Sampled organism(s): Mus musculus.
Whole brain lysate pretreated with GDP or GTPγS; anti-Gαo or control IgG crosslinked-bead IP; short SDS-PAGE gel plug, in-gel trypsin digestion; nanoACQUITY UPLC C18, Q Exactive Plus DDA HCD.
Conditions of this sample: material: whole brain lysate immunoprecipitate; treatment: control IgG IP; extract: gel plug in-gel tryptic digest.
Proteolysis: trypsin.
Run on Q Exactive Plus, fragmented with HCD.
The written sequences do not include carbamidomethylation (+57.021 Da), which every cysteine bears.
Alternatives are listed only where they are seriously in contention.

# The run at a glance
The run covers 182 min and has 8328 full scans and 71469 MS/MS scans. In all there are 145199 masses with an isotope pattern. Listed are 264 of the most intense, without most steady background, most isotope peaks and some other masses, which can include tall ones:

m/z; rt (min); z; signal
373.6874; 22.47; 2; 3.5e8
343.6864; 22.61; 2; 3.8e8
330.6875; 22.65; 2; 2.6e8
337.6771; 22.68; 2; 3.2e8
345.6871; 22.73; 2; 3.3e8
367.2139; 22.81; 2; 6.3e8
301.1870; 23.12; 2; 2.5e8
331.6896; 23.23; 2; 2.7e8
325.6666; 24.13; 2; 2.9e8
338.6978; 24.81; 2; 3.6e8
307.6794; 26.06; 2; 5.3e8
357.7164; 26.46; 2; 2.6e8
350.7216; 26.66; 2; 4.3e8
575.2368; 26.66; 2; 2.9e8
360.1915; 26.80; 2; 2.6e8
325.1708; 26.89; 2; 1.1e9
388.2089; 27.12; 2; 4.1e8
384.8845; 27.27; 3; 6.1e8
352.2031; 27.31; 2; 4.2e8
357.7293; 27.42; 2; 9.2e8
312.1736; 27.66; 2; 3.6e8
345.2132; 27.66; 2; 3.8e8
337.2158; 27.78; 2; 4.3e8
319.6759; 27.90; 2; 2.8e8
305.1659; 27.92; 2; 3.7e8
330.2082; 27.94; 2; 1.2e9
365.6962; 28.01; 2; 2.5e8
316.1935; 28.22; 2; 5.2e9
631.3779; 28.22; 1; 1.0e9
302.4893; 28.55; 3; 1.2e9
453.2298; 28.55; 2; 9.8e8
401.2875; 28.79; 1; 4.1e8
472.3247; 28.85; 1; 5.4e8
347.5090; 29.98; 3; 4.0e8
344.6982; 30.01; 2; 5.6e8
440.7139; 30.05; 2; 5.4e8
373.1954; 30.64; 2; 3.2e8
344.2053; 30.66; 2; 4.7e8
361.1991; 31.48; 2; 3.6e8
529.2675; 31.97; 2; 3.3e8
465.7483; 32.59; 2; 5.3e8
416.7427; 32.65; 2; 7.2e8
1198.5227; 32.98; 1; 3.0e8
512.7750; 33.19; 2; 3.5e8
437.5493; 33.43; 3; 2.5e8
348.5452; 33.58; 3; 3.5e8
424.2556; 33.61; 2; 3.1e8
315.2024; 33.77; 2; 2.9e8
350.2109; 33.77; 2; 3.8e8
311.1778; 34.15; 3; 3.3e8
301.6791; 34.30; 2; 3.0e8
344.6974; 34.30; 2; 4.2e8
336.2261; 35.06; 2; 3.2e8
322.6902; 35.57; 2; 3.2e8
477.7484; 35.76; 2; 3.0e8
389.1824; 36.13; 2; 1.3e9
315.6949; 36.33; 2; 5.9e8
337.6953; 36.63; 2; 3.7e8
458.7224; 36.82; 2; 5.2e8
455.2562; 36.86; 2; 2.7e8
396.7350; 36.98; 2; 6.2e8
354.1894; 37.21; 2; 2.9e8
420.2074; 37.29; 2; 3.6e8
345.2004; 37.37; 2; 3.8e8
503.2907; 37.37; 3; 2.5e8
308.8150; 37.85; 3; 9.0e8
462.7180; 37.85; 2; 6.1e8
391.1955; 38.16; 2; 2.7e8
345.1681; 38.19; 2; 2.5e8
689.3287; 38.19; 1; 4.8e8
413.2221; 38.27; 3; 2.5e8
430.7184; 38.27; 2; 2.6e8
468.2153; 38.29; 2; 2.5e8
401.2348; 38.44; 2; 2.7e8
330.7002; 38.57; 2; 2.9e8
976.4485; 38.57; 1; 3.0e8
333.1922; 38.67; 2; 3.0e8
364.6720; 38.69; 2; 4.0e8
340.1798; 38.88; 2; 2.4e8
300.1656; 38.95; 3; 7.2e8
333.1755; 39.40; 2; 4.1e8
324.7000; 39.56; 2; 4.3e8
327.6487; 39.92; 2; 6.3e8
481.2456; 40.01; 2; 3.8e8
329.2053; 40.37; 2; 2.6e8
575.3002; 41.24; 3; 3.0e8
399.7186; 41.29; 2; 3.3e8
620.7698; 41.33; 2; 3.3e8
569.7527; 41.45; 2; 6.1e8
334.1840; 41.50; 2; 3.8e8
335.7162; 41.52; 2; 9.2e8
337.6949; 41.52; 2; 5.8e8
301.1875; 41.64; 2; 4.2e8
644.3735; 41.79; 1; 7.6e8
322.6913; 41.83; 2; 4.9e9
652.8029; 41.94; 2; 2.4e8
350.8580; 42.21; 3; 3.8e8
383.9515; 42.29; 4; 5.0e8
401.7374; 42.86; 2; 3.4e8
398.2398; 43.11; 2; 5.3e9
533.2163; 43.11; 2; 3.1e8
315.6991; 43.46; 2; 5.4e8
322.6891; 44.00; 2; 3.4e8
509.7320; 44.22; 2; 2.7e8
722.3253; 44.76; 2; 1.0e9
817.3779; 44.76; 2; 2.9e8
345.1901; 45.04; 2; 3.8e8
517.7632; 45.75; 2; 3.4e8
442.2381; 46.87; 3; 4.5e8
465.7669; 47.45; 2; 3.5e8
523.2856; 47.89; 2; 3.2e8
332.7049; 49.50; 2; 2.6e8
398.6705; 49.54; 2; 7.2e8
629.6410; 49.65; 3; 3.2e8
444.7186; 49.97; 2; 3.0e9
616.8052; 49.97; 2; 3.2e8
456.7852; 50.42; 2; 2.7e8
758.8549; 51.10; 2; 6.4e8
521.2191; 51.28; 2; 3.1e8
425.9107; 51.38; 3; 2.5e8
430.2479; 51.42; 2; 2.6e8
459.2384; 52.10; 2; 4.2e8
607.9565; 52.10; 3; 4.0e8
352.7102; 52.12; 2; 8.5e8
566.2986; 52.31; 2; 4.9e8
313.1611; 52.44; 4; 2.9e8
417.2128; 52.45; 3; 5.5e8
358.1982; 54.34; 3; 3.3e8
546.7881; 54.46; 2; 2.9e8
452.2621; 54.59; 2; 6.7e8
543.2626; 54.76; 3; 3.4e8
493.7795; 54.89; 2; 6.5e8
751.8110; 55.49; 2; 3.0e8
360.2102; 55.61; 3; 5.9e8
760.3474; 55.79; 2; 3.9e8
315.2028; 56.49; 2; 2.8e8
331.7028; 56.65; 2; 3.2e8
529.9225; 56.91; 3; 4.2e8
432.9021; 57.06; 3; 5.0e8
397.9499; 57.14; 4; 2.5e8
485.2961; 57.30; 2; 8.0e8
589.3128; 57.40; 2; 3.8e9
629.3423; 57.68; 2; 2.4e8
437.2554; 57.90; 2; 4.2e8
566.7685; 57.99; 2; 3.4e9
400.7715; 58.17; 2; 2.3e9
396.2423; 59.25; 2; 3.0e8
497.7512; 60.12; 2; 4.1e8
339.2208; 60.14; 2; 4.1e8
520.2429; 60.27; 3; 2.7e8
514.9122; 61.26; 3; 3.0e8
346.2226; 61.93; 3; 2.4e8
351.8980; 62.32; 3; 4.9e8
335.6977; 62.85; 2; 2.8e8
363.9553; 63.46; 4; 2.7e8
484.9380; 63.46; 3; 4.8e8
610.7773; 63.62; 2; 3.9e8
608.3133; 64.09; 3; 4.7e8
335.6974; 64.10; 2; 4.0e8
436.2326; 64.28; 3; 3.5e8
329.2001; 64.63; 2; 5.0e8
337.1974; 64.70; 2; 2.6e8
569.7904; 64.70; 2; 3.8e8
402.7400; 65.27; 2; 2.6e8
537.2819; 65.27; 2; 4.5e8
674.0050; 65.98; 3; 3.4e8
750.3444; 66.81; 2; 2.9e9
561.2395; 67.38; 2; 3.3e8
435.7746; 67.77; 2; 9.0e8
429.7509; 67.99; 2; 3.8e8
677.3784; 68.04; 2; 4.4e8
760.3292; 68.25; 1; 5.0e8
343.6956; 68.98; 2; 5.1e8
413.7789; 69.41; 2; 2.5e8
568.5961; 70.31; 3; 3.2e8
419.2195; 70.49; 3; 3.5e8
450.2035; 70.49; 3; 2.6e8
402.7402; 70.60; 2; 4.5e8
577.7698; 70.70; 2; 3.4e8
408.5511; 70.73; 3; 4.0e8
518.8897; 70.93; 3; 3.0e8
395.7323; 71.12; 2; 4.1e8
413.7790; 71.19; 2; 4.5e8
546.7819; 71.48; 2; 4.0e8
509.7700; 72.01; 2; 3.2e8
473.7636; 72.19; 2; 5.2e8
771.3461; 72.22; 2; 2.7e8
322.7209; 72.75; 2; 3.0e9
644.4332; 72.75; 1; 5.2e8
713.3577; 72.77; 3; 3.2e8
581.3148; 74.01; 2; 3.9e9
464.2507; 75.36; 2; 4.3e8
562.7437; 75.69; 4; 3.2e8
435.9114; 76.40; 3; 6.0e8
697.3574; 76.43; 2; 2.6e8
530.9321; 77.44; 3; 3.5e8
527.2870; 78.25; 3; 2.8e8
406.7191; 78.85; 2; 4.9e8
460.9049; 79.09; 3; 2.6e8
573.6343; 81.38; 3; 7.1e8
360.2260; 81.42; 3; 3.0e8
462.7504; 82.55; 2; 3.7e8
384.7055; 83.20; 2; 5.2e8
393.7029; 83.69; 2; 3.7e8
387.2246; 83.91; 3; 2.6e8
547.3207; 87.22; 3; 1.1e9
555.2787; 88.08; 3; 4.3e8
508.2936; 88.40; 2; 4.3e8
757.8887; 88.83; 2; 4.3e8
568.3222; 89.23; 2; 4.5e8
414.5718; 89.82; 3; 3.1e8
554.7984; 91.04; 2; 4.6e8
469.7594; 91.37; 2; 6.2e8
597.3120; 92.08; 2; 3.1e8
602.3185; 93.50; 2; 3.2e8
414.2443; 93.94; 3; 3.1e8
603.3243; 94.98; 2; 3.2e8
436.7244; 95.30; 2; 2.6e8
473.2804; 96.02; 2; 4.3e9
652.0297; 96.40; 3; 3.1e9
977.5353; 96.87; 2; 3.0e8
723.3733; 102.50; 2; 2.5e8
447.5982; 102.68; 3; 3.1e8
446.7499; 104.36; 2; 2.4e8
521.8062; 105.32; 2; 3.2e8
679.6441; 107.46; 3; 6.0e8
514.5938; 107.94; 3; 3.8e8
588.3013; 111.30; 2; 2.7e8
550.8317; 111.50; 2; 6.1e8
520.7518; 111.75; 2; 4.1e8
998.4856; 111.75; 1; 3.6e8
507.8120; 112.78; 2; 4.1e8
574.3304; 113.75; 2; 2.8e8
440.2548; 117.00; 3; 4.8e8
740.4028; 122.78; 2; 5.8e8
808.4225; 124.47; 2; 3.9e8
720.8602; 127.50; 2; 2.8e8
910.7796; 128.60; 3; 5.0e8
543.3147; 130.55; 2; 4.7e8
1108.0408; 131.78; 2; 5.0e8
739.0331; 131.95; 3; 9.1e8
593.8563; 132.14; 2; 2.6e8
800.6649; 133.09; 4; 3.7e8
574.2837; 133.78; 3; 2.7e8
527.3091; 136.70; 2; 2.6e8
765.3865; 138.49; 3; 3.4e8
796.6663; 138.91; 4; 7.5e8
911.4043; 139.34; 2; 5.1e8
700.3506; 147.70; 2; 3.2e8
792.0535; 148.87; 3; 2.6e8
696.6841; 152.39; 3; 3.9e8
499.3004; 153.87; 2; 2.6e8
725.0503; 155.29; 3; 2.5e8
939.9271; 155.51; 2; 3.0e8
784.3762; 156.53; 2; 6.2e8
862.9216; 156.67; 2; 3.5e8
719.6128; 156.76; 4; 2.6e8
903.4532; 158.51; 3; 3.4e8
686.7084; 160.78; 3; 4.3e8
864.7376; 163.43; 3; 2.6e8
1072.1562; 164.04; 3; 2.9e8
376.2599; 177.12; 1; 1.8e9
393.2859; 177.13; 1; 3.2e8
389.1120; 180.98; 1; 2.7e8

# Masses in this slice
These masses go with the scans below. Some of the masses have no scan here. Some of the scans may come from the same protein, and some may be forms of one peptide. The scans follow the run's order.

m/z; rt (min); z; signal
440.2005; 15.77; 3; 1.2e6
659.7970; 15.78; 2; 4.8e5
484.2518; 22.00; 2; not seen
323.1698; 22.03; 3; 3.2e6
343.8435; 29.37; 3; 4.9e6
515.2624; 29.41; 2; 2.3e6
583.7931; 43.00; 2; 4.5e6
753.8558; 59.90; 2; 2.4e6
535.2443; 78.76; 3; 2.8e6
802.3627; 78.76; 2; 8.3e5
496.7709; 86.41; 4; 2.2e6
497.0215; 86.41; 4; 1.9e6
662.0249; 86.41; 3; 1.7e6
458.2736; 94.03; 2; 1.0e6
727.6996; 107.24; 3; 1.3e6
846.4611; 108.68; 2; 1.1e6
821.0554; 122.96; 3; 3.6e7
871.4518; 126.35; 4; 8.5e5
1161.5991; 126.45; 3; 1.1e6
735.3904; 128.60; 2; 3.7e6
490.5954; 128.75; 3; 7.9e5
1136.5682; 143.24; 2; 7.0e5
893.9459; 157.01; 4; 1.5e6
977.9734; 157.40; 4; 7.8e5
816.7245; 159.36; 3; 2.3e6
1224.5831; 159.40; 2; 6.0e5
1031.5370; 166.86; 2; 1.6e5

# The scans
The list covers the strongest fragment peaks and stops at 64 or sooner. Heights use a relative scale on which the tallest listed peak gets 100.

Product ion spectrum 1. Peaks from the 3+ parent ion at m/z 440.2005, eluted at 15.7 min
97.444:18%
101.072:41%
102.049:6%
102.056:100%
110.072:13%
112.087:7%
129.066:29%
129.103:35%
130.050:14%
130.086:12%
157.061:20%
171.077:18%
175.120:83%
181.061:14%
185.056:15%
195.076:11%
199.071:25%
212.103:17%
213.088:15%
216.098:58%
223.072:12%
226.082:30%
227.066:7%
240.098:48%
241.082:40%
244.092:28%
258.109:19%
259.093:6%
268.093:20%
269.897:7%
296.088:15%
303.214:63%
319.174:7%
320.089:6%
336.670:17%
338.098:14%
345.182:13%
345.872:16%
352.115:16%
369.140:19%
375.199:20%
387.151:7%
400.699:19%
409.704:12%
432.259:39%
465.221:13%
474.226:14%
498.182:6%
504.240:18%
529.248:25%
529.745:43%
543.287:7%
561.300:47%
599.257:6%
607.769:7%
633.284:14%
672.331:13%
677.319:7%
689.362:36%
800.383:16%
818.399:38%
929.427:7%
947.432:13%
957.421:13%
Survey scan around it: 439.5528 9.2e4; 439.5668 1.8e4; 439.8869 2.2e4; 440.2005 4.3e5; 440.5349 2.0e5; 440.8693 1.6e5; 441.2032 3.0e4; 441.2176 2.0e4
Best candidate: NEQEEQEEKR - 99%
Protein: Phosphatase and actin regulator 1 (Phactr1, Q2M3X8)
Fragment ions: 175.120 [y1 +R]; 303.214 [y2 +K]; 432.259 [y3 +E]; 561.300 [y4 +E]; 689.362 [y5 +Q]; 345.182 [y5 2+]; 818.399 [y6 +E]; 409.704 [y6 2+]; 947.432 [y7 +E]; 474.226 [y7 2+]; 244.092 [b2 +NE]; 543.287 [y4-H2O]; 672.331 [y5-NH3]; 336.670 [y5-NH3 2+]; 800.383 [y6-H2O]; 400.699 [y6-H2O 2+]; 929.427 [y7-H2O]; 465.221 [y7-H2O 2+]; 529.248 [y8-H2O 2+]; 529.745 [y8-NH3 2+]; 226.082 [b2-H2O]; 227.066 [b2-NH3]; 216.098 [a2]; 240.098 [internal-EQ-H2O]; 241.082 [internal-EE-H2O]; 258.109 [internal-EQ]; 259.093 [internal-EE]; 369.140 [internal-EQE-H2O]; 387.151 [internal-EQE]; 101.072 [immonium Q]; 102.056 [immonium E]; 112.087 [immonium R-NH3]

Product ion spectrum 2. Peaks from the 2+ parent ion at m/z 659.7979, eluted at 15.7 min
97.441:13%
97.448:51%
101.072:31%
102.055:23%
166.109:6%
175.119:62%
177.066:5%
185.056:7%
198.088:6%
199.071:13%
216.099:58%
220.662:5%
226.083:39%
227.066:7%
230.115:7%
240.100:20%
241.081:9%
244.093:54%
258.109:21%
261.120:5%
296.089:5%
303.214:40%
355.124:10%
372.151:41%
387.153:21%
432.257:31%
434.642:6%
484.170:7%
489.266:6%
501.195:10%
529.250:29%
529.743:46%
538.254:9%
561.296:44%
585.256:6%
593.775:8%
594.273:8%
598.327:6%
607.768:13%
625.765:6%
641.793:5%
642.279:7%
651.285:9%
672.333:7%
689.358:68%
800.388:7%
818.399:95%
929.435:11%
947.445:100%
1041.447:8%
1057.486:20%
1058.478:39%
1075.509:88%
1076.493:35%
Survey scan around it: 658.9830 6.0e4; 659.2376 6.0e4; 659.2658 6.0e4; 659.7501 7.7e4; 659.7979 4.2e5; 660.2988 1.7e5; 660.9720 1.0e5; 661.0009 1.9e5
Same neutral mass as scan 1, at another charge and at about the same time. Recurring here: scan 1's b2, y1, y2, y3, y4, y5, y6 and y7.
Best candidate: NEQEEQEEKR - 99%
Protein: Phosphatase and actin regulator 1 (Phactr1, Q2M3X8)
Fragment ions: 175.119 [y1 +R]; 303.214 [y2 +K]; 432.257 [y3 +E]; 561.296 [y4 +E]; 689.358 [y5 +Q]; 818.399 [y6 +E]; 947.445 [y7 +E]; 1075.509 [y8 +Q]; 538.254 [y8 2+]; 244.093 [b2 +NE]; 372.151 [b3 +Q]; 501.195 [b4 +E]; 672.333 [y5-NH3]; 800.388 [y6-H2O]; 929.435 [y7-H2O]; 1057.486 [y8-H2O]; 1058.478 [y8-NH3]; 529.250 [y8-H2O 2+]; 529.743 [y8-NH3 2+]; 593.775 [y9-H2O 2+]; 226.083 [b2-H2O]; 227.066 [b2-NH3]; 355.124 [b3-NH3]; 484.170 [b4-NH3]; 216.099 [a2]; 651.285 [parent-NH3 2+]; 230.115 [internal-EQ-CO]; 240.100 [internal-EQ-H2O]; 258.109 [internal-EQ]; 387.153 [internal-EQE]; 101.072 [immonium Q]; 102.055 [immonium E]; 594.273 [y9-H2O 2+ 13C]

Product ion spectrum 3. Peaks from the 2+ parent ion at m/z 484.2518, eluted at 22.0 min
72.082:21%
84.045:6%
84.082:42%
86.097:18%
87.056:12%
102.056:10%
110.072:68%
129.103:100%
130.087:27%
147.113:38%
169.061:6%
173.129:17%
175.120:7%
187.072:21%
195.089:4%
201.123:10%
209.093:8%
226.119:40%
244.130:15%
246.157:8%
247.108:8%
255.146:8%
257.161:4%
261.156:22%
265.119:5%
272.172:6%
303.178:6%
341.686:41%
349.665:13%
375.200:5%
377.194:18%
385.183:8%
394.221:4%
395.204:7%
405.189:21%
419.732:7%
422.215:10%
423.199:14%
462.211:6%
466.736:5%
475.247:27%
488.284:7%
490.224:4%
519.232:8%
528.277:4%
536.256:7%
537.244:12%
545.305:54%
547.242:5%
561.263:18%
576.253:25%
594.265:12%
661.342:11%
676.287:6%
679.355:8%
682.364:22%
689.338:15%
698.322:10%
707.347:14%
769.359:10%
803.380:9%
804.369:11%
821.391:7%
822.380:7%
Best candidate: EGVHGGGLNK - 99%
Protein: Profilin-2 (Pfn2, Q9JJV2)
Fragment ions: 147.113 [y1 +K]; 261.156 [y2 +N]; 488.284 [y5 +GGL]; 545.305 [y6 +G]; 682.364 [y7 +H]; 341.686 [y7 2+]; 419.732 [y9 2+ +GV]; 187.072 [b2 +EG]; 423.199 [b4 +VH]; 537.244 [b6 +GG]; 594.265 [b7 +G]; 707.347 [b8 +L]; 821.391 [b9 +N]; 129.103 [y1-H2O]; 130.087 [y1-NH3]; 244.130 [y2-NH3]; 528.277 [y6-NH3]; 169.061 [b2-H2O]; 405.189 [b4-H2O]; 462.211 [b5-H2O]; 519.232 [b6-H2O]; 576.253 [b7-H2O]; 689.338 [b8-H2O]; 803.380 [b9-H2O]; 804.369 [b9-NH3]; 102.056 [a1]; 395.204 [a4]; 679.355 [a8]; 475.247 [parent-H2O 2+]; 195.089 [internal-HG]; 72.082 [immonium V]; 84.045 [immonium E-H2O]; 84.082 [immonium K-NH3]; 86.097 [immonium L/I]; 87.056 [immonium N]; 110.072 [immonium H]

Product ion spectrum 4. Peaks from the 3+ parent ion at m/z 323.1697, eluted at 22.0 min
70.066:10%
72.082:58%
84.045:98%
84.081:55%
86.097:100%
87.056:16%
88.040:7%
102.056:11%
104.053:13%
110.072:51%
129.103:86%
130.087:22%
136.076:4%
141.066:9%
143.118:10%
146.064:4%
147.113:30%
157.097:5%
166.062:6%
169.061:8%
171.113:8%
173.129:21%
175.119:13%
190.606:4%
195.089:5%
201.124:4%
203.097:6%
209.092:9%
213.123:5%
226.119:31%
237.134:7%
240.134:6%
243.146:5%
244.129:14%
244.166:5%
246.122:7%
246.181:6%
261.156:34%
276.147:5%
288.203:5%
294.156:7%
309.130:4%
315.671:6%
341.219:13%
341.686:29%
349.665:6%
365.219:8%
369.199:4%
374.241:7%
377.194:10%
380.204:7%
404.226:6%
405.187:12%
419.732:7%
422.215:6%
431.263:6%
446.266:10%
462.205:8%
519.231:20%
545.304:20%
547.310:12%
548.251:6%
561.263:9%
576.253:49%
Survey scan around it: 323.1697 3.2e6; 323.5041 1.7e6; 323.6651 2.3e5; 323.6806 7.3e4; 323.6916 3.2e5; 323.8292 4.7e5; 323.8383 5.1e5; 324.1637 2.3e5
Same neutral mass as scan 3, in a different charge state and at about the same time. Recurring here: that scan's y1, y2, y6, y7 2+ and y9 2+.
Best candidate: EGVHGGGLNK - 99%
Protein: Profilin-2 (Pfn2, Q9JJV2)
Fragment ions: 147.113 [y1 +K]; 261.156 [y2 +N]; 374.241 [y3 +L]; 431.263 [y4 +G]; 545.304 [y6 +GG]; 341.686 [y7 2+ +H]; 419.732 [y9 2+ +GV]; 129.103 [y1-H2O]; 130.087 [y1-NH3]; 243.146 [y2-H2O]; 244.129 [y2-NH3]; 169.061 [b2-H2O]; 405.187 [b4-H2O]; 203.097 [b4-H2O 2+]; 519.231 [b6-H2O]; 576.253 [b7-H2O]; 102.056 [a1]; 143.118 [internal-GL-CO]; 157.097 [internal-GV]; 171.113 [internal-GL]; 195.089 [internal-HG]; 237.134 [internal-VH]; 294.156 [internal-GVH]; 309.130 [internal-HGGG]; 72.082 [immonium V]; 84.045 [immonium E-H2O]; 84.081 [immonium K-NH3]; 86.097 [immonium L/I]; 87.056 [immonium N]; 110.072 [immonium H]

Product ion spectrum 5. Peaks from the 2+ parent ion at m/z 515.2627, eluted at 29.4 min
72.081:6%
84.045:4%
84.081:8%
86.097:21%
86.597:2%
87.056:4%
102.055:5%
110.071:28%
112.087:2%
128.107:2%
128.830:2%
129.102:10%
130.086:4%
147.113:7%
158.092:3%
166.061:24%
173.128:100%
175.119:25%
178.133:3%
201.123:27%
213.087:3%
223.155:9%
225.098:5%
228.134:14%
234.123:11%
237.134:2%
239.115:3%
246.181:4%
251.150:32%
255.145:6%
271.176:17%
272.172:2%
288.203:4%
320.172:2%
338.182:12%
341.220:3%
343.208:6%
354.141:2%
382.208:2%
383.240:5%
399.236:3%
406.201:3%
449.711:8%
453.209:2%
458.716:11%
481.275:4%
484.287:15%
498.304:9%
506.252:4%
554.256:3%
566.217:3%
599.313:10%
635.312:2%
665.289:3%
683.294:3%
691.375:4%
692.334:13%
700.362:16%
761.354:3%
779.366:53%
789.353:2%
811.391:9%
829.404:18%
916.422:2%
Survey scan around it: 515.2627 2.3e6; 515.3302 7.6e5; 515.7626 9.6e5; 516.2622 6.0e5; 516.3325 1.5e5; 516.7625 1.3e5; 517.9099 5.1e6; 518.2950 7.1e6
Best candidate: IHSGYEAPR - 90%
Protein: Period circadian protein homolog 1 (Per1, O35973) (or a close relative)
Fragment ions: 175.119 [y1 +R]; 272.172 [y2 +P]; 343.208 [y3 +A]; 635.312 [y5 +YE]; 692.334 [y6 +G]; 779.366 [y7 +S]; 916.422 [y8 +H]; 458.716 [y8 2+]; 251.150 [b2 +IH]; 338.182 [b3 +S]; 158.092 [y1-NH3]; 255.145 [y2-NH3]; 761.354 [y7-H2O]; 449.711 [y8-H2O 2+]; 320.172 [b3-H2O]; 223.155 [a2]; 506.252 [parent-H2O 2+]; 84.045 [immonium E-H2O]; 86.097 [immonium L/I]; 102.055 [immonium E]; 110.071 [immonium H]; 112.087 [immonium R-NH3]

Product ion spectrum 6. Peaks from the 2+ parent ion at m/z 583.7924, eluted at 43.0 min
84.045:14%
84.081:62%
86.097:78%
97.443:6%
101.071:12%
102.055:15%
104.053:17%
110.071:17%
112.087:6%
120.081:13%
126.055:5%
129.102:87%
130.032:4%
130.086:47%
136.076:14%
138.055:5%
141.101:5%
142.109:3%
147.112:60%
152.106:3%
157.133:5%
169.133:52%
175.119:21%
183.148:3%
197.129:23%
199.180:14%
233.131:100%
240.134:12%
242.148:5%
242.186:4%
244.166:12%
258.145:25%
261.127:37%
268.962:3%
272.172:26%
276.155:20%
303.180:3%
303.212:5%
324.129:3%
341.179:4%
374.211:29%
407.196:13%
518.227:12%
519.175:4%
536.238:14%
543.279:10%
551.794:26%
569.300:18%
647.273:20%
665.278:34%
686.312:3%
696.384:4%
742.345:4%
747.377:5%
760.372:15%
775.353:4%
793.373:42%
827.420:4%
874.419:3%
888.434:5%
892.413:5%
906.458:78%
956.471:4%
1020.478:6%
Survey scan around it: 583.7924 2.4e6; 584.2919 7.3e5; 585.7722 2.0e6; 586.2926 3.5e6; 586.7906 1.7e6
Best candidate: M[Oxidation]ILKEEMEK - 99%
Protein: Dematin (Dmtn, Q9WV69)
Fragment ions: 147.112 [y1 +K]; 276.155 [y2 +E]; 407.196 [y3 +M]; 536.238 [y4 +E]; 665.278 [y5 +E]; 793.373 [y6 +K]; 906.458 [y7 +L]; 261.127 [b2 +M[Oxidation]I]; 374.211 [b3 +L]; 1020.478 [b8]; 129.102 [y1-H2O]; 130.086 [y1-NH3]; 258.145 [y2-H2O]; 518.227 [y4-H2O]; 647.273 [y5-H2O]; 197.129 [b2-CH4SO]; 956.471 [b8-CH4SO]; 233.131 [a2]; 551.794 [parent-CH4SO 2+]; 242.186 [internal-LK]; 519.175 [internal-EEME]; 84.045 [immonium E-H2O]; 84.081 [immonium K-NH3]; 86.097 [immonium L/I]; 102.055 [immonium E]; 104.053 [immonium M]

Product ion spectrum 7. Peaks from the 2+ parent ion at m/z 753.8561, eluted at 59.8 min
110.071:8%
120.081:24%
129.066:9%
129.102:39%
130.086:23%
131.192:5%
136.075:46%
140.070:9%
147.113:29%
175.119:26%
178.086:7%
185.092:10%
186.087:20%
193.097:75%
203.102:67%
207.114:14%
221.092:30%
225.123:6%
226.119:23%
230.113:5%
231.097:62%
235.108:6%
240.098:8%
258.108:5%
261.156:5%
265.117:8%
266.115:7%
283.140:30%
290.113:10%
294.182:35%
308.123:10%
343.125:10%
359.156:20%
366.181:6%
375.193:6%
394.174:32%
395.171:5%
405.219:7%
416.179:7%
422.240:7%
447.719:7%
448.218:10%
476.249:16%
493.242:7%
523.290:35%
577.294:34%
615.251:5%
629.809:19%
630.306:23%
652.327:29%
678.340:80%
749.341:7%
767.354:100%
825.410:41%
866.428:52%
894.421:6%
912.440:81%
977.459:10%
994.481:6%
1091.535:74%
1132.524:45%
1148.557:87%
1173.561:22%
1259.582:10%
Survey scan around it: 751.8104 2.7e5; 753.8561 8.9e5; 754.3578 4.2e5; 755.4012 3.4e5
Best candidate: TEQGPQVDETQFK - 99%
Protein: Aldehyde dehydrogenase, mitochondrial (Aldh2, P47738)
Fragment ions: 147.113 [y1 +K]; 294.182 [y2 +F]; 422.240 [y3 +Q]; 523.290 [y4 +T]; 652.327 [y5 +E]; 767.354 [y6 +D]; 866.428 [y7 +V]; 994.481 [y8 +Q]; 1091.535 [y9 +P]; 1148.557 [y10 +G]; 231.097 [b2 +TE]; 359.156 [b3 +Q]; 416.179 [b4 +G]; 129.102 [y1-H2O]; 130.086 [y1-NH3]; 405.219 [y3-NH3]; 749.341 [y6-H2O]; 977.459 [y8-NH3]; 1259.582 [y11-NH3]; 629.809 [y11-H2O 2+]; 630.306 [y11-NH3 2+]; 203.102 [a2]; 186.087 [internal-QG]; 226.119 [internal-PQ]; 230.113 [internal-TQ]; 240.098 [internal-EQ-H2O]; 258.108 [internal-EQ]; 283.140 [internal-QGP]; 120.081 [immonium F]

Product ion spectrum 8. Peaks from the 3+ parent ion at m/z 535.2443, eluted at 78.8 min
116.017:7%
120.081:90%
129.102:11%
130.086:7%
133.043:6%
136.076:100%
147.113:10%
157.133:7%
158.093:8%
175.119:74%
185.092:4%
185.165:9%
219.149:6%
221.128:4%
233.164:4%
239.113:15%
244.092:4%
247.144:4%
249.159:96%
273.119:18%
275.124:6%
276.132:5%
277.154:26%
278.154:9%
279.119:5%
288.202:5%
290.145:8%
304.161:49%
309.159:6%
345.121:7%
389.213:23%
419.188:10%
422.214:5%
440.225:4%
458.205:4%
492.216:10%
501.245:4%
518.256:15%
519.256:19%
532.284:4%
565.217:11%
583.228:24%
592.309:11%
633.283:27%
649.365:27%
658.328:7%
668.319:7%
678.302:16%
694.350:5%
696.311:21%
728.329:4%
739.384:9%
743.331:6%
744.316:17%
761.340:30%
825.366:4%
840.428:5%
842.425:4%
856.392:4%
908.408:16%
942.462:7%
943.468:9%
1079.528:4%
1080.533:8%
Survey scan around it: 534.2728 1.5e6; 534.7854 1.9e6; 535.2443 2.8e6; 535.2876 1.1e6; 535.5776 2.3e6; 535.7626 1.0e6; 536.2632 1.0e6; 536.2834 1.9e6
Best candidate: HTPSCLFQDVDER - 99%
Protein: Period circadian protein homolog 1 (Per1, O35973)
Fragment ions: 175.119 [y1 +R]; 304.161 [y2 +E]; 419.188 [y3 +D]; 518.256 [y4 +V]; 633.283 [y5 +D]; 761.340 [y6 +Q]; 908.408 [y7 +F]; 239.113 [b2 +HT]; 583.228 [b5 +PSC]; 696.311 [b6 +L]; 158.093 [y1-NH3]; 743.331 [y6-H2O]; 744.316 [y6-NH3]; 565.217 [b5-H2O]; 678.302 [b6-H2O]; 825.366 [b7-H2O]; 668.319 [a6]; 185.092 [internal-PS]; 244.092 [internal-QD]; 276.132 [internal-FQ]; 345.121 [internal-PSC]; 458.205 [internal-PSCL]; 120.081 [immonium F]; 133.043 [immonium C(cam)]

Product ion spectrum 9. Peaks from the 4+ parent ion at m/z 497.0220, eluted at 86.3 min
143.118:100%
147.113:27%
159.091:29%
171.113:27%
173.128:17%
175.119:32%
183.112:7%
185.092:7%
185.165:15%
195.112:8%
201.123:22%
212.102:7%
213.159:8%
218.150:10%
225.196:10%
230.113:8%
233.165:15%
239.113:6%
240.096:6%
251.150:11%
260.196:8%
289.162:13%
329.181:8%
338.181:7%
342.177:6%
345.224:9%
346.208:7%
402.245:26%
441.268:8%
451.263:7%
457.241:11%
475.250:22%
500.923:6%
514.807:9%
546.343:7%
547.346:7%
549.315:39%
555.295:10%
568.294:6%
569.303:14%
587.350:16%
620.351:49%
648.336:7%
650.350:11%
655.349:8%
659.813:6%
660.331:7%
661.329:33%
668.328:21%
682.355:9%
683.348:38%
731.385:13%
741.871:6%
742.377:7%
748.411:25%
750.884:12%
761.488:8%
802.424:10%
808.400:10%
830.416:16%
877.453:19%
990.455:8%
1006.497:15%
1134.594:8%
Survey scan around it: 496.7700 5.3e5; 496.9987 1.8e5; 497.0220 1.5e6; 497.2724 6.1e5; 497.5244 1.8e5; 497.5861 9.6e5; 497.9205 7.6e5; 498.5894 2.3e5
Best candidate: AVLSLHTQKEEQAFLNR selected as M+1 - 99%
Protein: Period circadian protein homolog 1 (Per1, O35973)
Fragment ions: 175.119 [y1 +R]; 289.162 [y2 +N]; 402.245 [y3 +L]; 549.315 [y4 +F]; 620.351 [y5 +A]; 748.411 [y6 +Q]; 877.453 [y7 +E]; 1006.497 [y8 +E]; 1134.594 [y9 +K]; 682.355 [y11 2+ +TQ]; 750.884 [y12 2+ +H]; 500.923 [y12 3+]; 171.113 [b2 +AV]; 731.385 [y6-NH3]; 741.871 [y12-H2O 2+]; 143.118 [a2]; 173.128 [internal-LS-CO]; 183.112 [internal-LS-H2O]; 185.165 [internal-VL-CO]; 201.123 [internal-LS]; 212.102 [internal-TQ-H2O]; 213.159 [internal-VL]; 230.113 [internal-TQ]; 239.113 [internal-HT]; 251.150 [internal-LH]; 338.181 [internal-SLH]; 742.377 [y12-H2O 2+ 13C]

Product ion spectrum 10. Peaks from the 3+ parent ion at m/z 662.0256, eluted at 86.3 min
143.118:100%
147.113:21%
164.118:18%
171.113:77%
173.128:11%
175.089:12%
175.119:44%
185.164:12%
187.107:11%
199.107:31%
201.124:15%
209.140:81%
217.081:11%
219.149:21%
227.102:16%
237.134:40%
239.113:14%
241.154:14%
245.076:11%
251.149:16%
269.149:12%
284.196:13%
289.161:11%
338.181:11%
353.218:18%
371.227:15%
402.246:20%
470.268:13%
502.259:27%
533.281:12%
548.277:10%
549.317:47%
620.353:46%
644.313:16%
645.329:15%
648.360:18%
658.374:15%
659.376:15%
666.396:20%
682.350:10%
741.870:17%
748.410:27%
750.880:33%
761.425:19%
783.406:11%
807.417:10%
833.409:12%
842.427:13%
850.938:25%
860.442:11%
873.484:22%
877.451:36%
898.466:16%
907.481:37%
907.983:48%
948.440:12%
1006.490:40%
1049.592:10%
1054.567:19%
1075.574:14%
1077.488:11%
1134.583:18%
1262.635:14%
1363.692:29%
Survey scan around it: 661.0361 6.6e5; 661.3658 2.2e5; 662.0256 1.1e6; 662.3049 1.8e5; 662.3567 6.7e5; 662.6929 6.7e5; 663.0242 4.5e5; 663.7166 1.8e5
Best candidate: AVLSLHTQKEEQAFLNR - 99%
Protein: Period circadian protein homolog 1 (Per1, O35973)
Fragment ions: 175.119 [y1 +R]; 289.161 [y2 +N]; 402.246 [y3 +L]; 549.317 [y4 +F]; 620.353 [y5 +A]; 748.410 [y6 +Q]; 877.451 [y7 +E]; 1006.490 [y8 +E]; 1134.583 [y9 +K]; 1262.635 [y10 +Q]; 1363.692 [y11 +T]; 682.350 [y11 2+]; 750.880 [y12 2+ +H]; 807.417 [y13 2+ +L]; 850.938 [y14 2+ +S]; 907.481 [y15 2+ +L]; 171.113 [b2 +AV]; 284.196 [b3 +L]; 371.227 [b4 +S]; 741.870 [y12-H2O 2+]; 842.427 [y14-NH3 2+]; 898.466 [y15-H2O 2+]; 353.218 [b4-H2O]; 783.406 [b14-NH3 2+]; 143.118 [a2]; 173.128 [internal-LS-CO]; 201.124 [internal-LS]; 239.113 [internal-HT]; 251.149 [internal-LH]; 338.181 [internal-SLH]; 907.983 [y15 2+ 13C]

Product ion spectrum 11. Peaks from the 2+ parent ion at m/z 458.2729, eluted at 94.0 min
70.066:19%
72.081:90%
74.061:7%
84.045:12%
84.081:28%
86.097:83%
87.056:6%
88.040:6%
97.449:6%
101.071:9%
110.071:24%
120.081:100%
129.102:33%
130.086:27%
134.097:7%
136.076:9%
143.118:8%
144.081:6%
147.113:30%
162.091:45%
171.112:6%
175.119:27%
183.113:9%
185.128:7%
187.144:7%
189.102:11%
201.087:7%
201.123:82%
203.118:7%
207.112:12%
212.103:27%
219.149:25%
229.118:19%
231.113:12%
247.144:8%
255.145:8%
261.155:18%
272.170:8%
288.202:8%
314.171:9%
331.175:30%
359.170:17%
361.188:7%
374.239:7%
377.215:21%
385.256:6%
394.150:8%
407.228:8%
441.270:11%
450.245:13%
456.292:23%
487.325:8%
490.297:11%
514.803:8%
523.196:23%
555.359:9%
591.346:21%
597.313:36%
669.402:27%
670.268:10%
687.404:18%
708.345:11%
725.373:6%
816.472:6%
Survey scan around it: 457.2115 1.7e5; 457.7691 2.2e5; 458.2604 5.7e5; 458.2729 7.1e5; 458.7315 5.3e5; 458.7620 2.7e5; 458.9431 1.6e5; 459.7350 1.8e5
Best candidate: VFNVAIPR - 99%
Protein: F-box only protein 3 (Fbxo3, Q9DC63)
Fragment ions: 175.119 [y1 +R]; 272.170 [y2 +P]; 385.256 [y3 +I]; 456.292 [y4 +A]; 555.359 [y5 +V]; 669.402 [y6 +N]; 816.472 [y7 +F]; 247.144 [b2 +VF]; 361.188 [b3 +N]; 255.145 [y2-NH3]; 219.149 [a2]; 70.066 [immonium P]; 72.081 [immonium V]; 86.097 [immonium L/I]; 87.056 [immonium N]; 120.081 [immonium F]

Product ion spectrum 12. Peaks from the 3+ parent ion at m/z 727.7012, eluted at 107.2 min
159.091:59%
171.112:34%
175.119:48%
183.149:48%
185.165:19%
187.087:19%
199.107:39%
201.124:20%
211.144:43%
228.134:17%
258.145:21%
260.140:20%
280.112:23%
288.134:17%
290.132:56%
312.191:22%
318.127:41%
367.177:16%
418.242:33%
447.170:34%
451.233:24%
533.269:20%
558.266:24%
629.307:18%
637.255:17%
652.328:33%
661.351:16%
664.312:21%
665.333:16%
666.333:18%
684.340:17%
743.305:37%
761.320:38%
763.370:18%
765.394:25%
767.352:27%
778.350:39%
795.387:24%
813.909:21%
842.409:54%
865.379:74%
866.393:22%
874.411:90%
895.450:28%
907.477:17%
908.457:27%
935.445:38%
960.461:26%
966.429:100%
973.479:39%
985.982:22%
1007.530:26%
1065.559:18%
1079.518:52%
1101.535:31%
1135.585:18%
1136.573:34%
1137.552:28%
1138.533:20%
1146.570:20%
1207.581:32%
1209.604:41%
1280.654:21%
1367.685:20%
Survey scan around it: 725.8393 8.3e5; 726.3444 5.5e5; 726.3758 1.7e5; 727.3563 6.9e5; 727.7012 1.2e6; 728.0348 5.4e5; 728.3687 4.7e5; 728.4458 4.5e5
Best candidate: LPTWGTGTSAGSGLKDFTQEK - 99%
Protein: Period circadian protein homolog 1 (Per1, O35973)
Fragment ions: 652.328 [y5]; 767.352 [y6 +D]; 895.450 [y7 +K]; 1065.559 [y9 +GL]; 1209.604 [y11 +GS]; 1280.654 [y12 +A]; 1367.685 [y13 +S]; 684.340 [y13 2+]; 763.370 [y15 2+ +GT]; 813.909 [y16 2+ +T]; 842.409 [y17 2+ +G]; 935.445 [y18 2+ +W]; 985.982 [y19 2+ +T]; 211.144 [b2 +LP]; 312.191 [b3 +T]; 765.394 [b16 2+]; 258.145 [y2-H2O]; 1135.585 [y10-NH3]; 183.149 [a2]; 159.091 [immonium W]

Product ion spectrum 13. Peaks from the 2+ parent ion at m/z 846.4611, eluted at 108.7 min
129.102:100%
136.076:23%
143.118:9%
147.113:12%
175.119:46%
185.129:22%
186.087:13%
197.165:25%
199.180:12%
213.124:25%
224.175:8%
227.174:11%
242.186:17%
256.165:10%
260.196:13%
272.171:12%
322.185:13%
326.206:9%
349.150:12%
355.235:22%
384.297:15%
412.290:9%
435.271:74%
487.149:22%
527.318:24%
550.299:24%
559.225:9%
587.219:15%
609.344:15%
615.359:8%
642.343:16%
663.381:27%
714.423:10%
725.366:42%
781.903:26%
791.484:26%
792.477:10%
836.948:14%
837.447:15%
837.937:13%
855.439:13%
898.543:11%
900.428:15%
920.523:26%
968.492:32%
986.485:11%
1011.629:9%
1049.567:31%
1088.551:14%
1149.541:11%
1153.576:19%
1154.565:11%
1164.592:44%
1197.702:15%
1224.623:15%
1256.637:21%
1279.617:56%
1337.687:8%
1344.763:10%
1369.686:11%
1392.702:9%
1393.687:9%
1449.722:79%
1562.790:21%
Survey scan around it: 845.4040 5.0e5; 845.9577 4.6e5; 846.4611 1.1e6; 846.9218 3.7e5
Best candidate: KIGLDDEEKLDLFR selected as M+1 - 90%
Protein: Unconventional myosin-VI (Myo6, Q64331)
Fragment ions: 175.119 [y1 +R]; 322.185 [y2 +F]; 435.271 [y3 +L]; 550.299 [y4 +D]; 663.381 [y5 +L]; 791.484 [y6 +K]; 920.523 [y7 +E]; 1049.567 [y8 +E]; 1164.592 [y9 +D]; 1279.617 [y10 +D]; 1392.702 [y11 +L]; 1449.722 [y12 +G]; 725.366 [y12 2+]; 1562.790 [y13 +I]; 781.903 [y13 2+]; 242.186 [b2 +KI]; 412.290 [b4 +GL]; 527.318 [b5 +D]; 642.343 [b6 +D]; 900.428 [b8 +EE]; 1256.637 [b11 +KLD]; 224.175 [b2-H2O]; 384.297 [a4]; 836.948 [parent-H2O 2+]; 837.447 [parent-NH3 2+]
Probable co-eluting peptide: ILQLAGQPFDHSPIR, 2+, precursor 846.47. Ions: 227.174 [b2]; 355.235 [b3]; 609.344 [y5]; 968.492 [y8]; 1153.576 [y10]

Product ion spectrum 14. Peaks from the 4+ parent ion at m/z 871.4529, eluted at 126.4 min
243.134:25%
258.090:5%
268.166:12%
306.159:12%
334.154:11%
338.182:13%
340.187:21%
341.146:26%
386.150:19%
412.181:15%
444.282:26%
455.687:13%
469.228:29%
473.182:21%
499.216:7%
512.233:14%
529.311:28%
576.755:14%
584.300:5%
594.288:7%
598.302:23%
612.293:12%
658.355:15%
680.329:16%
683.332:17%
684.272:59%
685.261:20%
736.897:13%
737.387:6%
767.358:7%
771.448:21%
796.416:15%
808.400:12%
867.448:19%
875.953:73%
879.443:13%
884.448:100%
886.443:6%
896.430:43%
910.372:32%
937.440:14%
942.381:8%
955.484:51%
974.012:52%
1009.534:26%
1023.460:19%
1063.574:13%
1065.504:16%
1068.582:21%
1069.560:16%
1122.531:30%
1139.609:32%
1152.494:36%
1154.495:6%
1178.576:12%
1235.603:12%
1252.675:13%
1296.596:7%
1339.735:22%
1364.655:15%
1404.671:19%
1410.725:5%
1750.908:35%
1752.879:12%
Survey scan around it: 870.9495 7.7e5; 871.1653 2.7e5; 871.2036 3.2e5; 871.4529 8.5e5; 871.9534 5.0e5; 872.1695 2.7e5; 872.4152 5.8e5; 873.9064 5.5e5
Best candidate: VLPCQSPNPELEVAPVPDQASLALAPEEPERK selected as M+2 - 99%
Protein: Period circadian protein homolog 1 (Per1, O35973)
Fragment ions: 529.311 [y4]; 658.355 [y5 +E]; 884.448 [y7 +PE]; 955.484 [y8 +A]; 1068.582 [y9 +L]; 1139.609 [y10 +A]; 1252.675 [y11 +L]; 1339.735 [y12 +S]; 1750.908 [y16]; 875.953 [y16 2+]; 584.300 [y16 3+]; 974.012 [y18 2+ +PV]; 1009.534 [y19 2+ +A]; 598.302 [b5]; 896.430 [b8 +SPN]; 1122.531 [b10 +PE]; 1235.603 [b11 +L]; 1364.655 [b12 +E]; 867.448 [y16-NH3 2+]; 243.134 [internal-EL]; 258.090 [internal-PC]; 268.166 [internal-VAP]; 340.187 [internal-PEL]; 341.146 [internal-NPE]; 386.150 [internal-PCQ]; 412.181 [internal-PDQA]; 469.228 [internal-PELE]; 473.182 [internal-PCQS]; 499.216 [internal-PDQAS]; 680.329 [internal-PNPELE]

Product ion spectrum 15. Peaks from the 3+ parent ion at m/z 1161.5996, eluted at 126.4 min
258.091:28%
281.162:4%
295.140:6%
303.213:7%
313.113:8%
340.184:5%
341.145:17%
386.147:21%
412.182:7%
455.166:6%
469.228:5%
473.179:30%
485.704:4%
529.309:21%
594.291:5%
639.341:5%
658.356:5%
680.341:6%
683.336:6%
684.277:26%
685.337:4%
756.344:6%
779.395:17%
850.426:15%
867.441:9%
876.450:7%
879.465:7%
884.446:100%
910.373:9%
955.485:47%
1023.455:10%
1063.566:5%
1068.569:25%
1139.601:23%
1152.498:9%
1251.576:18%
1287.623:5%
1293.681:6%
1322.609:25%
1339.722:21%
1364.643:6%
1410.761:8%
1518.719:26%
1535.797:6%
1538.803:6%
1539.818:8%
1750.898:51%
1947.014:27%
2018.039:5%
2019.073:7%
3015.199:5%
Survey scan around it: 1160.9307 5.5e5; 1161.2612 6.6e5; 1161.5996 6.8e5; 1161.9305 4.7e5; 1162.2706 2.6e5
Best candidate: VLPCQSPNPELEVAPVPDQASLALAPEEPERK selected as M+2 - 90%
Protein: Period circadian protein homolog 1 (Per1, O35973)
Fragment ions: 303.213 [y2 +RK]; 529.309 [y4 +PE]; 658.356 [y5 +E]; 884.446 [y7 +PE]; 955.485 [y8 +A]; 1068.569 [y9 +L]; 1139.601 [y10 +A]; 1339.722 [y12 +SL]; 1410.761 [y13 +A]; 1538.803 [y14 +Q]; 1750.898 [y16 +PD]; 1947.014 [y18 +PV]; 2018.039 [y19 +A]; 685.337 [b6]; 1364.643 [b12]; 867.441 [y16-NH3 2+]; 258.091 [internal-PC]; 340.184 [internal-PEL]; 341.145 [internal-NPE]; 386.147 [internal-PCQ]; 412.182 [internal-PDQA]; 469.228 [internal-PELE]; 473.179 [internal-PCQS]; 684.277 [internal-PCQSPN]; 1539.818 [y14 13C]

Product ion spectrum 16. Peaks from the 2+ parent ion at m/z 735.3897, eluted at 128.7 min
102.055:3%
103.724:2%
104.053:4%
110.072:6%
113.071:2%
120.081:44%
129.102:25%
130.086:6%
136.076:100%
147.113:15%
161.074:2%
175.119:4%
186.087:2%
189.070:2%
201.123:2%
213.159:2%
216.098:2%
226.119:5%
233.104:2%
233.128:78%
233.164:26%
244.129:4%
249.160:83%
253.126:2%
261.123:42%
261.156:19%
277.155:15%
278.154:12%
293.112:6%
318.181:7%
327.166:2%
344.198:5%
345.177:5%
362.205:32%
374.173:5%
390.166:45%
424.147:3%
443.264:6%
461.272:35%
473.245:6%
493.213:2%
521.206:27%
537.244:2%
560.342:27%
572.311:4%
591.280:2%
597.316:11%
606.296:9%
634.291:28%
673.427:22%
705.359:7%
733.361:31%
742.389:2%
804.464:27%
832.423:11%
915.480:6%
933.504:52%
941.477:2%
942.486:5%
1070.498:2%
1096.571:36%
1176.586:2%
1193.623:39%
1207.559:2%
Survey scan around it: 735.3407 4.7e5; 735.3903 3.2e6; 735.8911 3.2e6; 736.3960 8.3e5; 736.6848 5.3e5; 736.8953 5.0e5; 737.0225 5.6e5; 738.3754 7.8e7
Best candidate: IYPYEMLVVTNK - 99%
Protein: Dematin (Dmtn, Q9WV69)
Fragment ions: 147.113 [y1 +K]; 261.156 [y2 +N]; 362.205 [y3 +T]; 461.272 [y4 +V]; 560.342 [y5 +V]; 673.427 [y6 +L]; 804.464 [y7 +M]; 933.504 [y8 +E]; 1096.571 [y9 +Y]; 1193.623 [y10 +P]; 597.316 [y10 2+]; 277.155 [b2 +IY]; 129.102 [y1-H2O]; 130.086 [y1-NH3]; 244.129 [y2-NH3]; 345.177 [y3-NH3]; 443.264 [y4-H2O]; 249.160 [a2]; 201.123 [internal-VT]; 213.159 [internal-LV]; 216.098 [internal-TN]; 233.128 [internal-YP-CO]; 261.123 [internal-YP]; 293.112 [internal-YE]; 344.198 [internal-MLV]; 374.173 [internal-EML]; 390.166 [internal-PYE]; 473.245 [internal-EMLV]; 521.206 [internal-PYEM]; 634.291 [internal-PYEML]; 733.361 [internal-PYEMLV]; 102.055 [immonium E]; 104.053 [immonium M]; 136.076 [immonium Y]

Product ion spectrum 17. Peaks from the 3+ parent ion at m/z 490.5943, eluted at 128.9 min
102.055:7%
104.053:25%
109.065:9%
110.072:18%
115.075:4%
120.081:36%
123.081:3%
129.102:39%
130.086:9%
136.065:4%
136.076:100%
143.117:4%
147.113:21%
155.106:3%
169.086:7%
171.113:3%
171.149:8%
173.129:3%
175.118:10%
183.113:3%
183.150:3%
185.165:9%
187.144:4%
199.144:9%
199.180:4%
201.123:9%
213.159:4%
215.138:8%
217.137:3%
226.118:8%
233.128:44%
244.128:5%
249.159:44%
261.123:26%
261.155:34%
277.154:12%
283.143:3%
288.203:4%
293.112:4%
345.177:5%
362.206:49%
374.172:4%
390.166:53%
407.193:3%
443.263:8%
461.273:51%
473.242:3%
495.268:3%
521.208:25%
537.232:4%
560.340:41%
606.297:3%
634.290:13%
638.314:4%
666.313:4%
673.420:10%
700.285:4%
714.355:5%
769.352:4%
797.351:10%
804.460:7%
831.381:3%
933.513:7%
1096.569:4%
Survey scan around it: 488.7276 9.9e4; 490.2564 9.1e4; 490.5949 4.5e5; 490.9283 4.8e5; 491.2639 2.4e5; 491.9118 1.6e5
Same neutral mass as scan 16, in a different charge state and at about the same time. Shared peaks include scan 16's y2, y3, y4, y5, y6, y7, y8 and y9.
Best candidate: IYPYEMLVVTNK - 99%
Protein: Dematin (Dmtn, Q9WV69)
Fragment ions: 147.113 [y1 +K]; 261.155 [y2 +N]; 362.206 [y3 +T]; 461.273 [y4 +V]; 560.340 [y5 +V]; 673.420 [y6 +L]; 804.460 [y7 +M]; 933.513 [y8 +E]; 1096.569 [y9 +Y]; 277.154 [b2 +IY]; 666.313 [b5 +PYE]; 797.351 [b6 +M]; 129.102 [y1-H2O]; 130.086 [y1-NH3]; 244.128 [y2-NH3]; 345.177 [y3-NH3]; 443.263 [y4-H2O]; 249.159 [a2]; 638.314 [a5]; 171.149 [internal-VV-CO]; 173.129 [internal-VT-CO]; 183.113 [internal-VT-H2O]; 185.165 [internal-LV-CO]; 199.144 [internal-VV]; 201.123 [internal-VT]; 213.159 [internal-LV]; 233.128 [internal-YP-CO]; 261.123 [internal-YP]; 293.112 [internal-YE]; 374.172 [internal-EML]; 390.166 [internal-PYE]; 473.242 [internal-EMLV]; 521.208 [internal-PYEM]; 634.290 [internal-PYEML]; 102.055 [immonium E]; 104.053 [immonium M]; 136.076 [immonium Y]

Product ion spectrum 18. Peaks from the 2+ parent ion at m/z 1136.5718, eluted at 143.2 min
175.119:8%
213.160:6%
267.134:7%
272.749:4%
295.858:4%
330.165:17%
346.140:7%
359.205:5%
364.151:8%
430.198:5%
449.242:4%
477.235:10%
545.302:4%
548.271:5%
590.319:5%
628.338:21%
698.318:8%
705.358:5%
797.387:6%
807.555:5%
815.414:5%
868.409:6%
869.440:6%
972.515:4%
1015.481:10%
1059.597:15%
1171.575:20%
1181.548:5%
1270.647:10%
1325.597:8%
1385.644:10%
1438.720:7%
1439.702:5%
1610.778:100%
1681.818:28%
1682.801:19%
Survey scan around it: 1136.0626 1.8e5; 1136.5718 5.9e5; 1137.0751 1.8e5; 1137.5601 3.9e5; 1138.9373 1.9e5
Best candidate: FSELLAPQDVGVFYGSTTPSR selected as M+1 - 99%
Protein: Period circadian protein homolog 1 (Per1, O35973)
Fragment ions: 175.119 [y1 +R]; 359.205 [y3 +PS]; 705.358 [y7]; 868.409 [y8 +Y]; 1015.481 [y9 +F]; 1171.575 [y11 +GV]; 1270.647 [y12 +V]; 1610.778 [y15 +PQD]; 1681.818 [y16 +A]; 364.151 [b3 +FSE]; 477.235 [b4 +L]; 590.319 [b5 +L]; 797.387 [y15-NH3 2+]; 346.140 [b3-H2O]; 869.440 [b8-NH3]; 449.242 [a4]; 330.165 [internal-SEL]

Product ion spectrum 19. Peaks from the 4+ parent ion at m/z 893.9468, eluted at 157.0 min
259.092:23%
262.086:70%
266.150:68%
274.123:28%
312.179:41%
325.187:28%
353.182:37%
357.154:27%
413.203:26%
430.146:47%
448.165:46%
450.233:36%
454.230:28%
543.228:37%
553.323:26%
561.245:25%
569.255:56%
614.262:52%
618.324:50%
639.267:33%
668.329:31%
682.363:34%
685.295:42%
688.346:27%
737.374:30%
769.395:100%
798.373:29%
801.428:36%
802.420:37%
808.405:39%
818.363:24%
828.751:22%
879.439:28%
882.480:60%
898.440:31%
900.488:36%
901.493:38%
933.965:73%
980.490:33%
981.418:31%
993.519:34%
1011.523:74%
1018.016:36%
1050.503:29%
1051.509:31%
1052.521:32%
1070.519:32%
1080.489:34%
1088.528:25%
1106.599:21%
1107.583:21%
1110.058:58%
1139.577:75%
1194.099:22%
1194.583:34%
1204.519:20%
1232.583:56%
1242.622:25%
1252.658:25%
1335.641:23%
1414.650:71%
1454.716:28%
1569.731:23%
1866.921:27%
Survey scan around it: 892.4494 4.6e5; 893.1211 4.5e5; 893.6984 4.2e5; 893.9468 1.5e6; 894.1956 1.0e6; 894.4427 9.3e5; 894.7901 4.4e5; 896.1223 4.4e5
Best candidate: TAPLNEDVFTPPAPSPAPSLDSDIQELSEQIHR selected as M+1 - 90%
Protein: Period circadian protein homolog 1 (Per1, O35973)
Fragment ions: 312.179 [y2 +HR]; 553.323 [y4 +QI]; 682.363 [y5 +E]; 769.395 [y6 +S]; 882.480 [y7 +L]; 1011.523 [y8 +E]; 1139.577 [y9 +Q]; 1252.658 [y10 +I]; 1454.716 [y12 +SD]; 1866.921 [y16]; 933.965 [y16 2+]; 1018.016 [y18 2+ +PA]; 1110.058 [y20 2+ +PS]; 1194.099 [y22 2+ +PA]; 1242.622 [y23 2+ +P]; 828.751 [y23 3+]; 1088.528 [b10]; 993.519 [y8-H2O]; 618.324 [y10-NH3 2+]; 1052.521 [y19-H2O 2+]; 1070.519 [b10-H2O]; 266.150 [internal-PPA]; 325.187 [internal-PLN]; 353.182 [internal-PAPS]; 413.203 [internal-PSLD]; 450.233 [internal-PPAPS]; 454.230 [internal-PLNE]; 569.255 [internal-PLNED]; 668.329 [internal-PLNEDV]

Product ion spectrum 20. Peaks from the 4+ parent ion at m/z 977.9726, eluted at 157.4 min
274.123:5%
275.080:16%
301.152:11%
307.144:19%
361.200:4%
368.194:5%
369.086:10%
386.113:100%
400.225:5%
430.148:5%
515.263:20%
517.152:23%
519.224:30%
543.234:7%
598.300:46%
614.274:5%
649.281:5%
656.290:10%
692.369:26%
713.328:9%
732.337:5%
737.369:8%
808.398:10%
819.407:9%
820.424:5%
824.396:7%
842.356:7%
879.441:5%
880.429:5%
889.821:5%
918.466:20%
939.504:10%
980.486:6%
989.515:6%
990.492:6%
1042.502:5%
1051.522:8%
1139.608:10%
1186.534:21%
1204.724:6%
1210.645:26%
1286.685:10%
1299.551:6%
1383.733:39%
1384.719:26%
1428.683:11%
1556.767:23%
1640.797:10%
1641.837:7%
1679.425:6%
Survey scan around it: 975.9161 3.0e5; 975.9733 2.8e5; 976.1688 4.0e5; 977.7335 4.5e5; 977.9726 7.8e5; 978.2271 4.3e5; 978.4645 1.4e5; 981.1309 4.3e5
Best candidate: FPAAQPPDPN[Deamidated]QPAKIETDYWPCPPSLAVVETEWR selected as M+1 - 55%; FPAAQPPDPNQPAKIETDYWPCPPSLAVVETEWR selected as M+2 - 20%; FPAAQPPDPNQ[Deamidated]PAKIETDYWPCPPSLAVVETEWR selected as M+1 - 15%
A deamidated peptide is hard to tell from a heavier isotope of the unmodified one.
Protein: Dematin (Dmtn, Q9WV69)
Fragment ions for the first candidate: 361.200 [y2 +WR]; 819.407 [y6]; 918.466 [y7 +V]; 989.515 [y8 +A]; 1286.685 [y11 +PSL]; 1383.733 [y12 +P]; 692.369 [y12 2+]; 1640.797 [y14 +PC]; 515.263 [b5]; 824.396 [b8 +PPD]; 1556.767 [b15-NH3]; 368.194 [internal-PAAQ]

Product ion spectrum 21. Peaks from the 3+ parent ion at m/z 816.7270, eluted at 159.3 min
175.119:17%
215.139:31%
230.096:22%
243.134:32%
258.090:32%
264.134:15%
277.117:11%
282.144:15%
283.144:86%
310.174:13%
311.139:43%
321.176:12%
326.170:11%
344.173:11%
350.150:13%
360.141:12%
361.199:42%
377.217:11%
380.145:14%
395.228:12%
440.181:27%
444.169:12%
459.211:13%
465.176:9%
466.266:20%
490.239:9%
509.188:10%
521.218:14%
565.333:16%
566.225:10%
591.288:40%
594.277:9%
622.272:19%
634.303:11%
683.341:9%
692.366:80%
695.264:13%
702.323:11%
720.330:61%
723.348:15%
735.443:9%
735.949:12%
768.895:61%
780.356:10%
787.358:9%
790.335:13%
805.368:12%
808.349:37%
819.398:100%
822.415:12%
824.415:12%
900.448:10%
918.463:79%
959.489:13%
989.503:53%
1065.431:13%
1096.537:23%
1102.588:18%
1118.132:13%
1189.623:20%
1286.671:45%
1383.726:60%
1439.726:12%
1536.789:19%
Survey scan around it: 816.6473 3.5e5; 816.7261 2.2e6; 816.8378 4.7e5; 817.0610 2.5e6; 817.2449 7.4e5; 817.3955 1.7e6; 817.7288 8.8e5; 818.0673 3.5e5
Best candidate: IETDYWPCPPSLAVVETEWR - 99%
Protein: Dematin (Dmtn, Q9WV69)
Fragment ions: 175.119 [y1 +R]; 361.199 [y2 +W]; 490.239 [y3 +E]; 591.288 [y4 +T]; 720.330 [y5 +E]; 819.398 [y6 +V]; 918.463 [y7 +V]; 989.503 [y8 +A]; 1102.588 [y9 +L]; 1189.623 [y10 +S]; 1286.671 [y11 +P]; 1383.726 [y12 +P]; 692.366 [y12 2+]; 243.134 [b2 +IE]; 459.211 [b4 +TD]; 622.272 [b5 +Y]; 808.349 [b6 +W]; 1065.431 [b8 +PC]; 344.173 [y2-NH3]; 702.323 [y5-H2O]; 900.448 [y7-H2O]; 326.170 [b3-H2O]; 790.335 [b6-H2O]; 215.139 [a2]; 594.277 [a5]; 780.356 [a6]; 230.096 [internal-PC-CO]; 258.090 [internal-PC]; 264.134 [internal-PPS-H2O]; 282.144 [internal-PPS]; 350.150 [internal-YW]; 360.141 [internal-ETE]; 380.145 [internal-TDY]; 395.228 [internal-PPSL]; 444.169 [internal-WPC]; 465.176 [internal-DYW]; 466.266 [internal-PPSLA]; 509.188 [internal-ETDY]; 565.333 [internal-PPSLAV]; 566.225 [internal-TDYW]

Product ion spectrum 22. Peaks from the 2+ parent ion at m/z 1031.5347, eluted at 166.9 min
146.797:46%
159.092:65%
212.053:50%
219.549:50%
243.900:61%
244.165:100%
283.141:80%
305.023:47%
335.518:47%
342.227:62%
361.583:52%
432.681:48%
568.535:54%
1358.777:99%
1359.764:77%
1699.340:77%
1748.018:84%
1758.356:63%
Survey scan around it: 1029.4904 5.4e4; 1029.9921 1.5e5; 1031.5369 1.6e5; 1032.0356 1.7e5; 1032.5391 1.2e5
Best candidate: unassigned

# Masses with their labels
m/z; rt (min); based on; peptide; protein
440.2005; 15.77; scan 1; NEQEEQEEKR; Phactr1
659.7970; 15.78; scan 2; NEQEEQEEKR; Phactr1
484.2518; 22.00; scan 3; EGVHGGGLNK; Pfn2
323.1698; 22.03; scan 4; EGVHGGGLNK; Pfn2
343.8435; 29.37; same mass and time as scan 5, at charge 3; IHSGYEAPR; Per1 (or a close relative)
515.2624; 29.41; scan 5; IHSGYEAPR; Per1 (or a close relative)
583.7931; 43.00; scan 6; M[Oxidation]ILKEEMEK; Dmtn
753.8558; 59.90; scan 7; TEQGPQVDETQFK; Aldh2
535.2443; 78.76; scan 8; HTPSCLFQDVDER; Per1
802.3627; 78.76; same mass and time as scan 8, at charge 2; HTPSCLFQDVDER; Per1
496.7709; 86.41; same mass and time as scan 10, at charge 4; AVLSLHTQKEEQAFLNR; Per1
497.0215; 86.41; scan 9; AVLSLHTQKEEQAFLNR selected as M+1; Per1
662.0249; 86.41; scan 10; AVLSLHTQKEEQAFLNR; Per1
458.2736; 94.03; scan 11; VFNVAIPR; Fbxo3
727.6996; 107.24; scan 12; LPTWGTGTSAGSGLKDFTQEK; Per1
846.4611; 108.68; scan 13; KIGLDDEEKLDLFR selected as M+1; Myo6
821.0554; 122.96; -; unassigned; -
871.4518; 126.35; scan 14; VLPCQSPNPELEVAPVPDQASLALAPEEPERK selected as M+2; Per1
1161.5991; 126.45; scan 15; VLPCQSPNPELEVAPVPDQASLALAPEEPERK selected as M+2; Per1
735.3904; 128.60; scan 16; IYPYEMLVVTNK; Dmtn
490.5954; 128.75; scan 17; IYPYEMLVVTNK; Dmtn
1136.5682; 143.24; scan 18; FSELLAPQDVGVFYGSTTPSR selected as M+1; Per1
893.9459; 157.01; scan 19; TAPLNEDVFTPPAPSPAPSLDSDIQELSEQIHR selected as M+1; Per1
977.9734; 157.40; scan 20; FPAAQPPDPN[Deamidated]QPAKIETDYWPCPPSLAVVETEWR selected as M+1 (uncertain); Dmtn
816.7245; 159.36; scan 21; IETDYWPCPPSLAVVETEWR; Dmtn
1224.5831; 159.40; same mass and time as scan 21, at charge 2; IETDYWPCPPSLAVVETEWR; Dmtn
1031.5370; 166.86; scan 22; unassigned; -

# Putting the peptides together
- Scans 5, 8, 9, 10, 12, 14, 15, 18 and 19: 7 peptides of Period circadian protein homolog 1 (Per1, O35973). These scans cover residues 254-295, 344-352, 364-376, 463-495, 587-618 and 781-797 of its 1291 residues. 1 of the peptides could also come from a close relative.
- Scans 6, 16, 17, 20 and 21: 4 peptides of Dematin (Dmtn, Q9WV69). These scans cover residues 173-206, 251-259 and 342-353 of its 405 residues.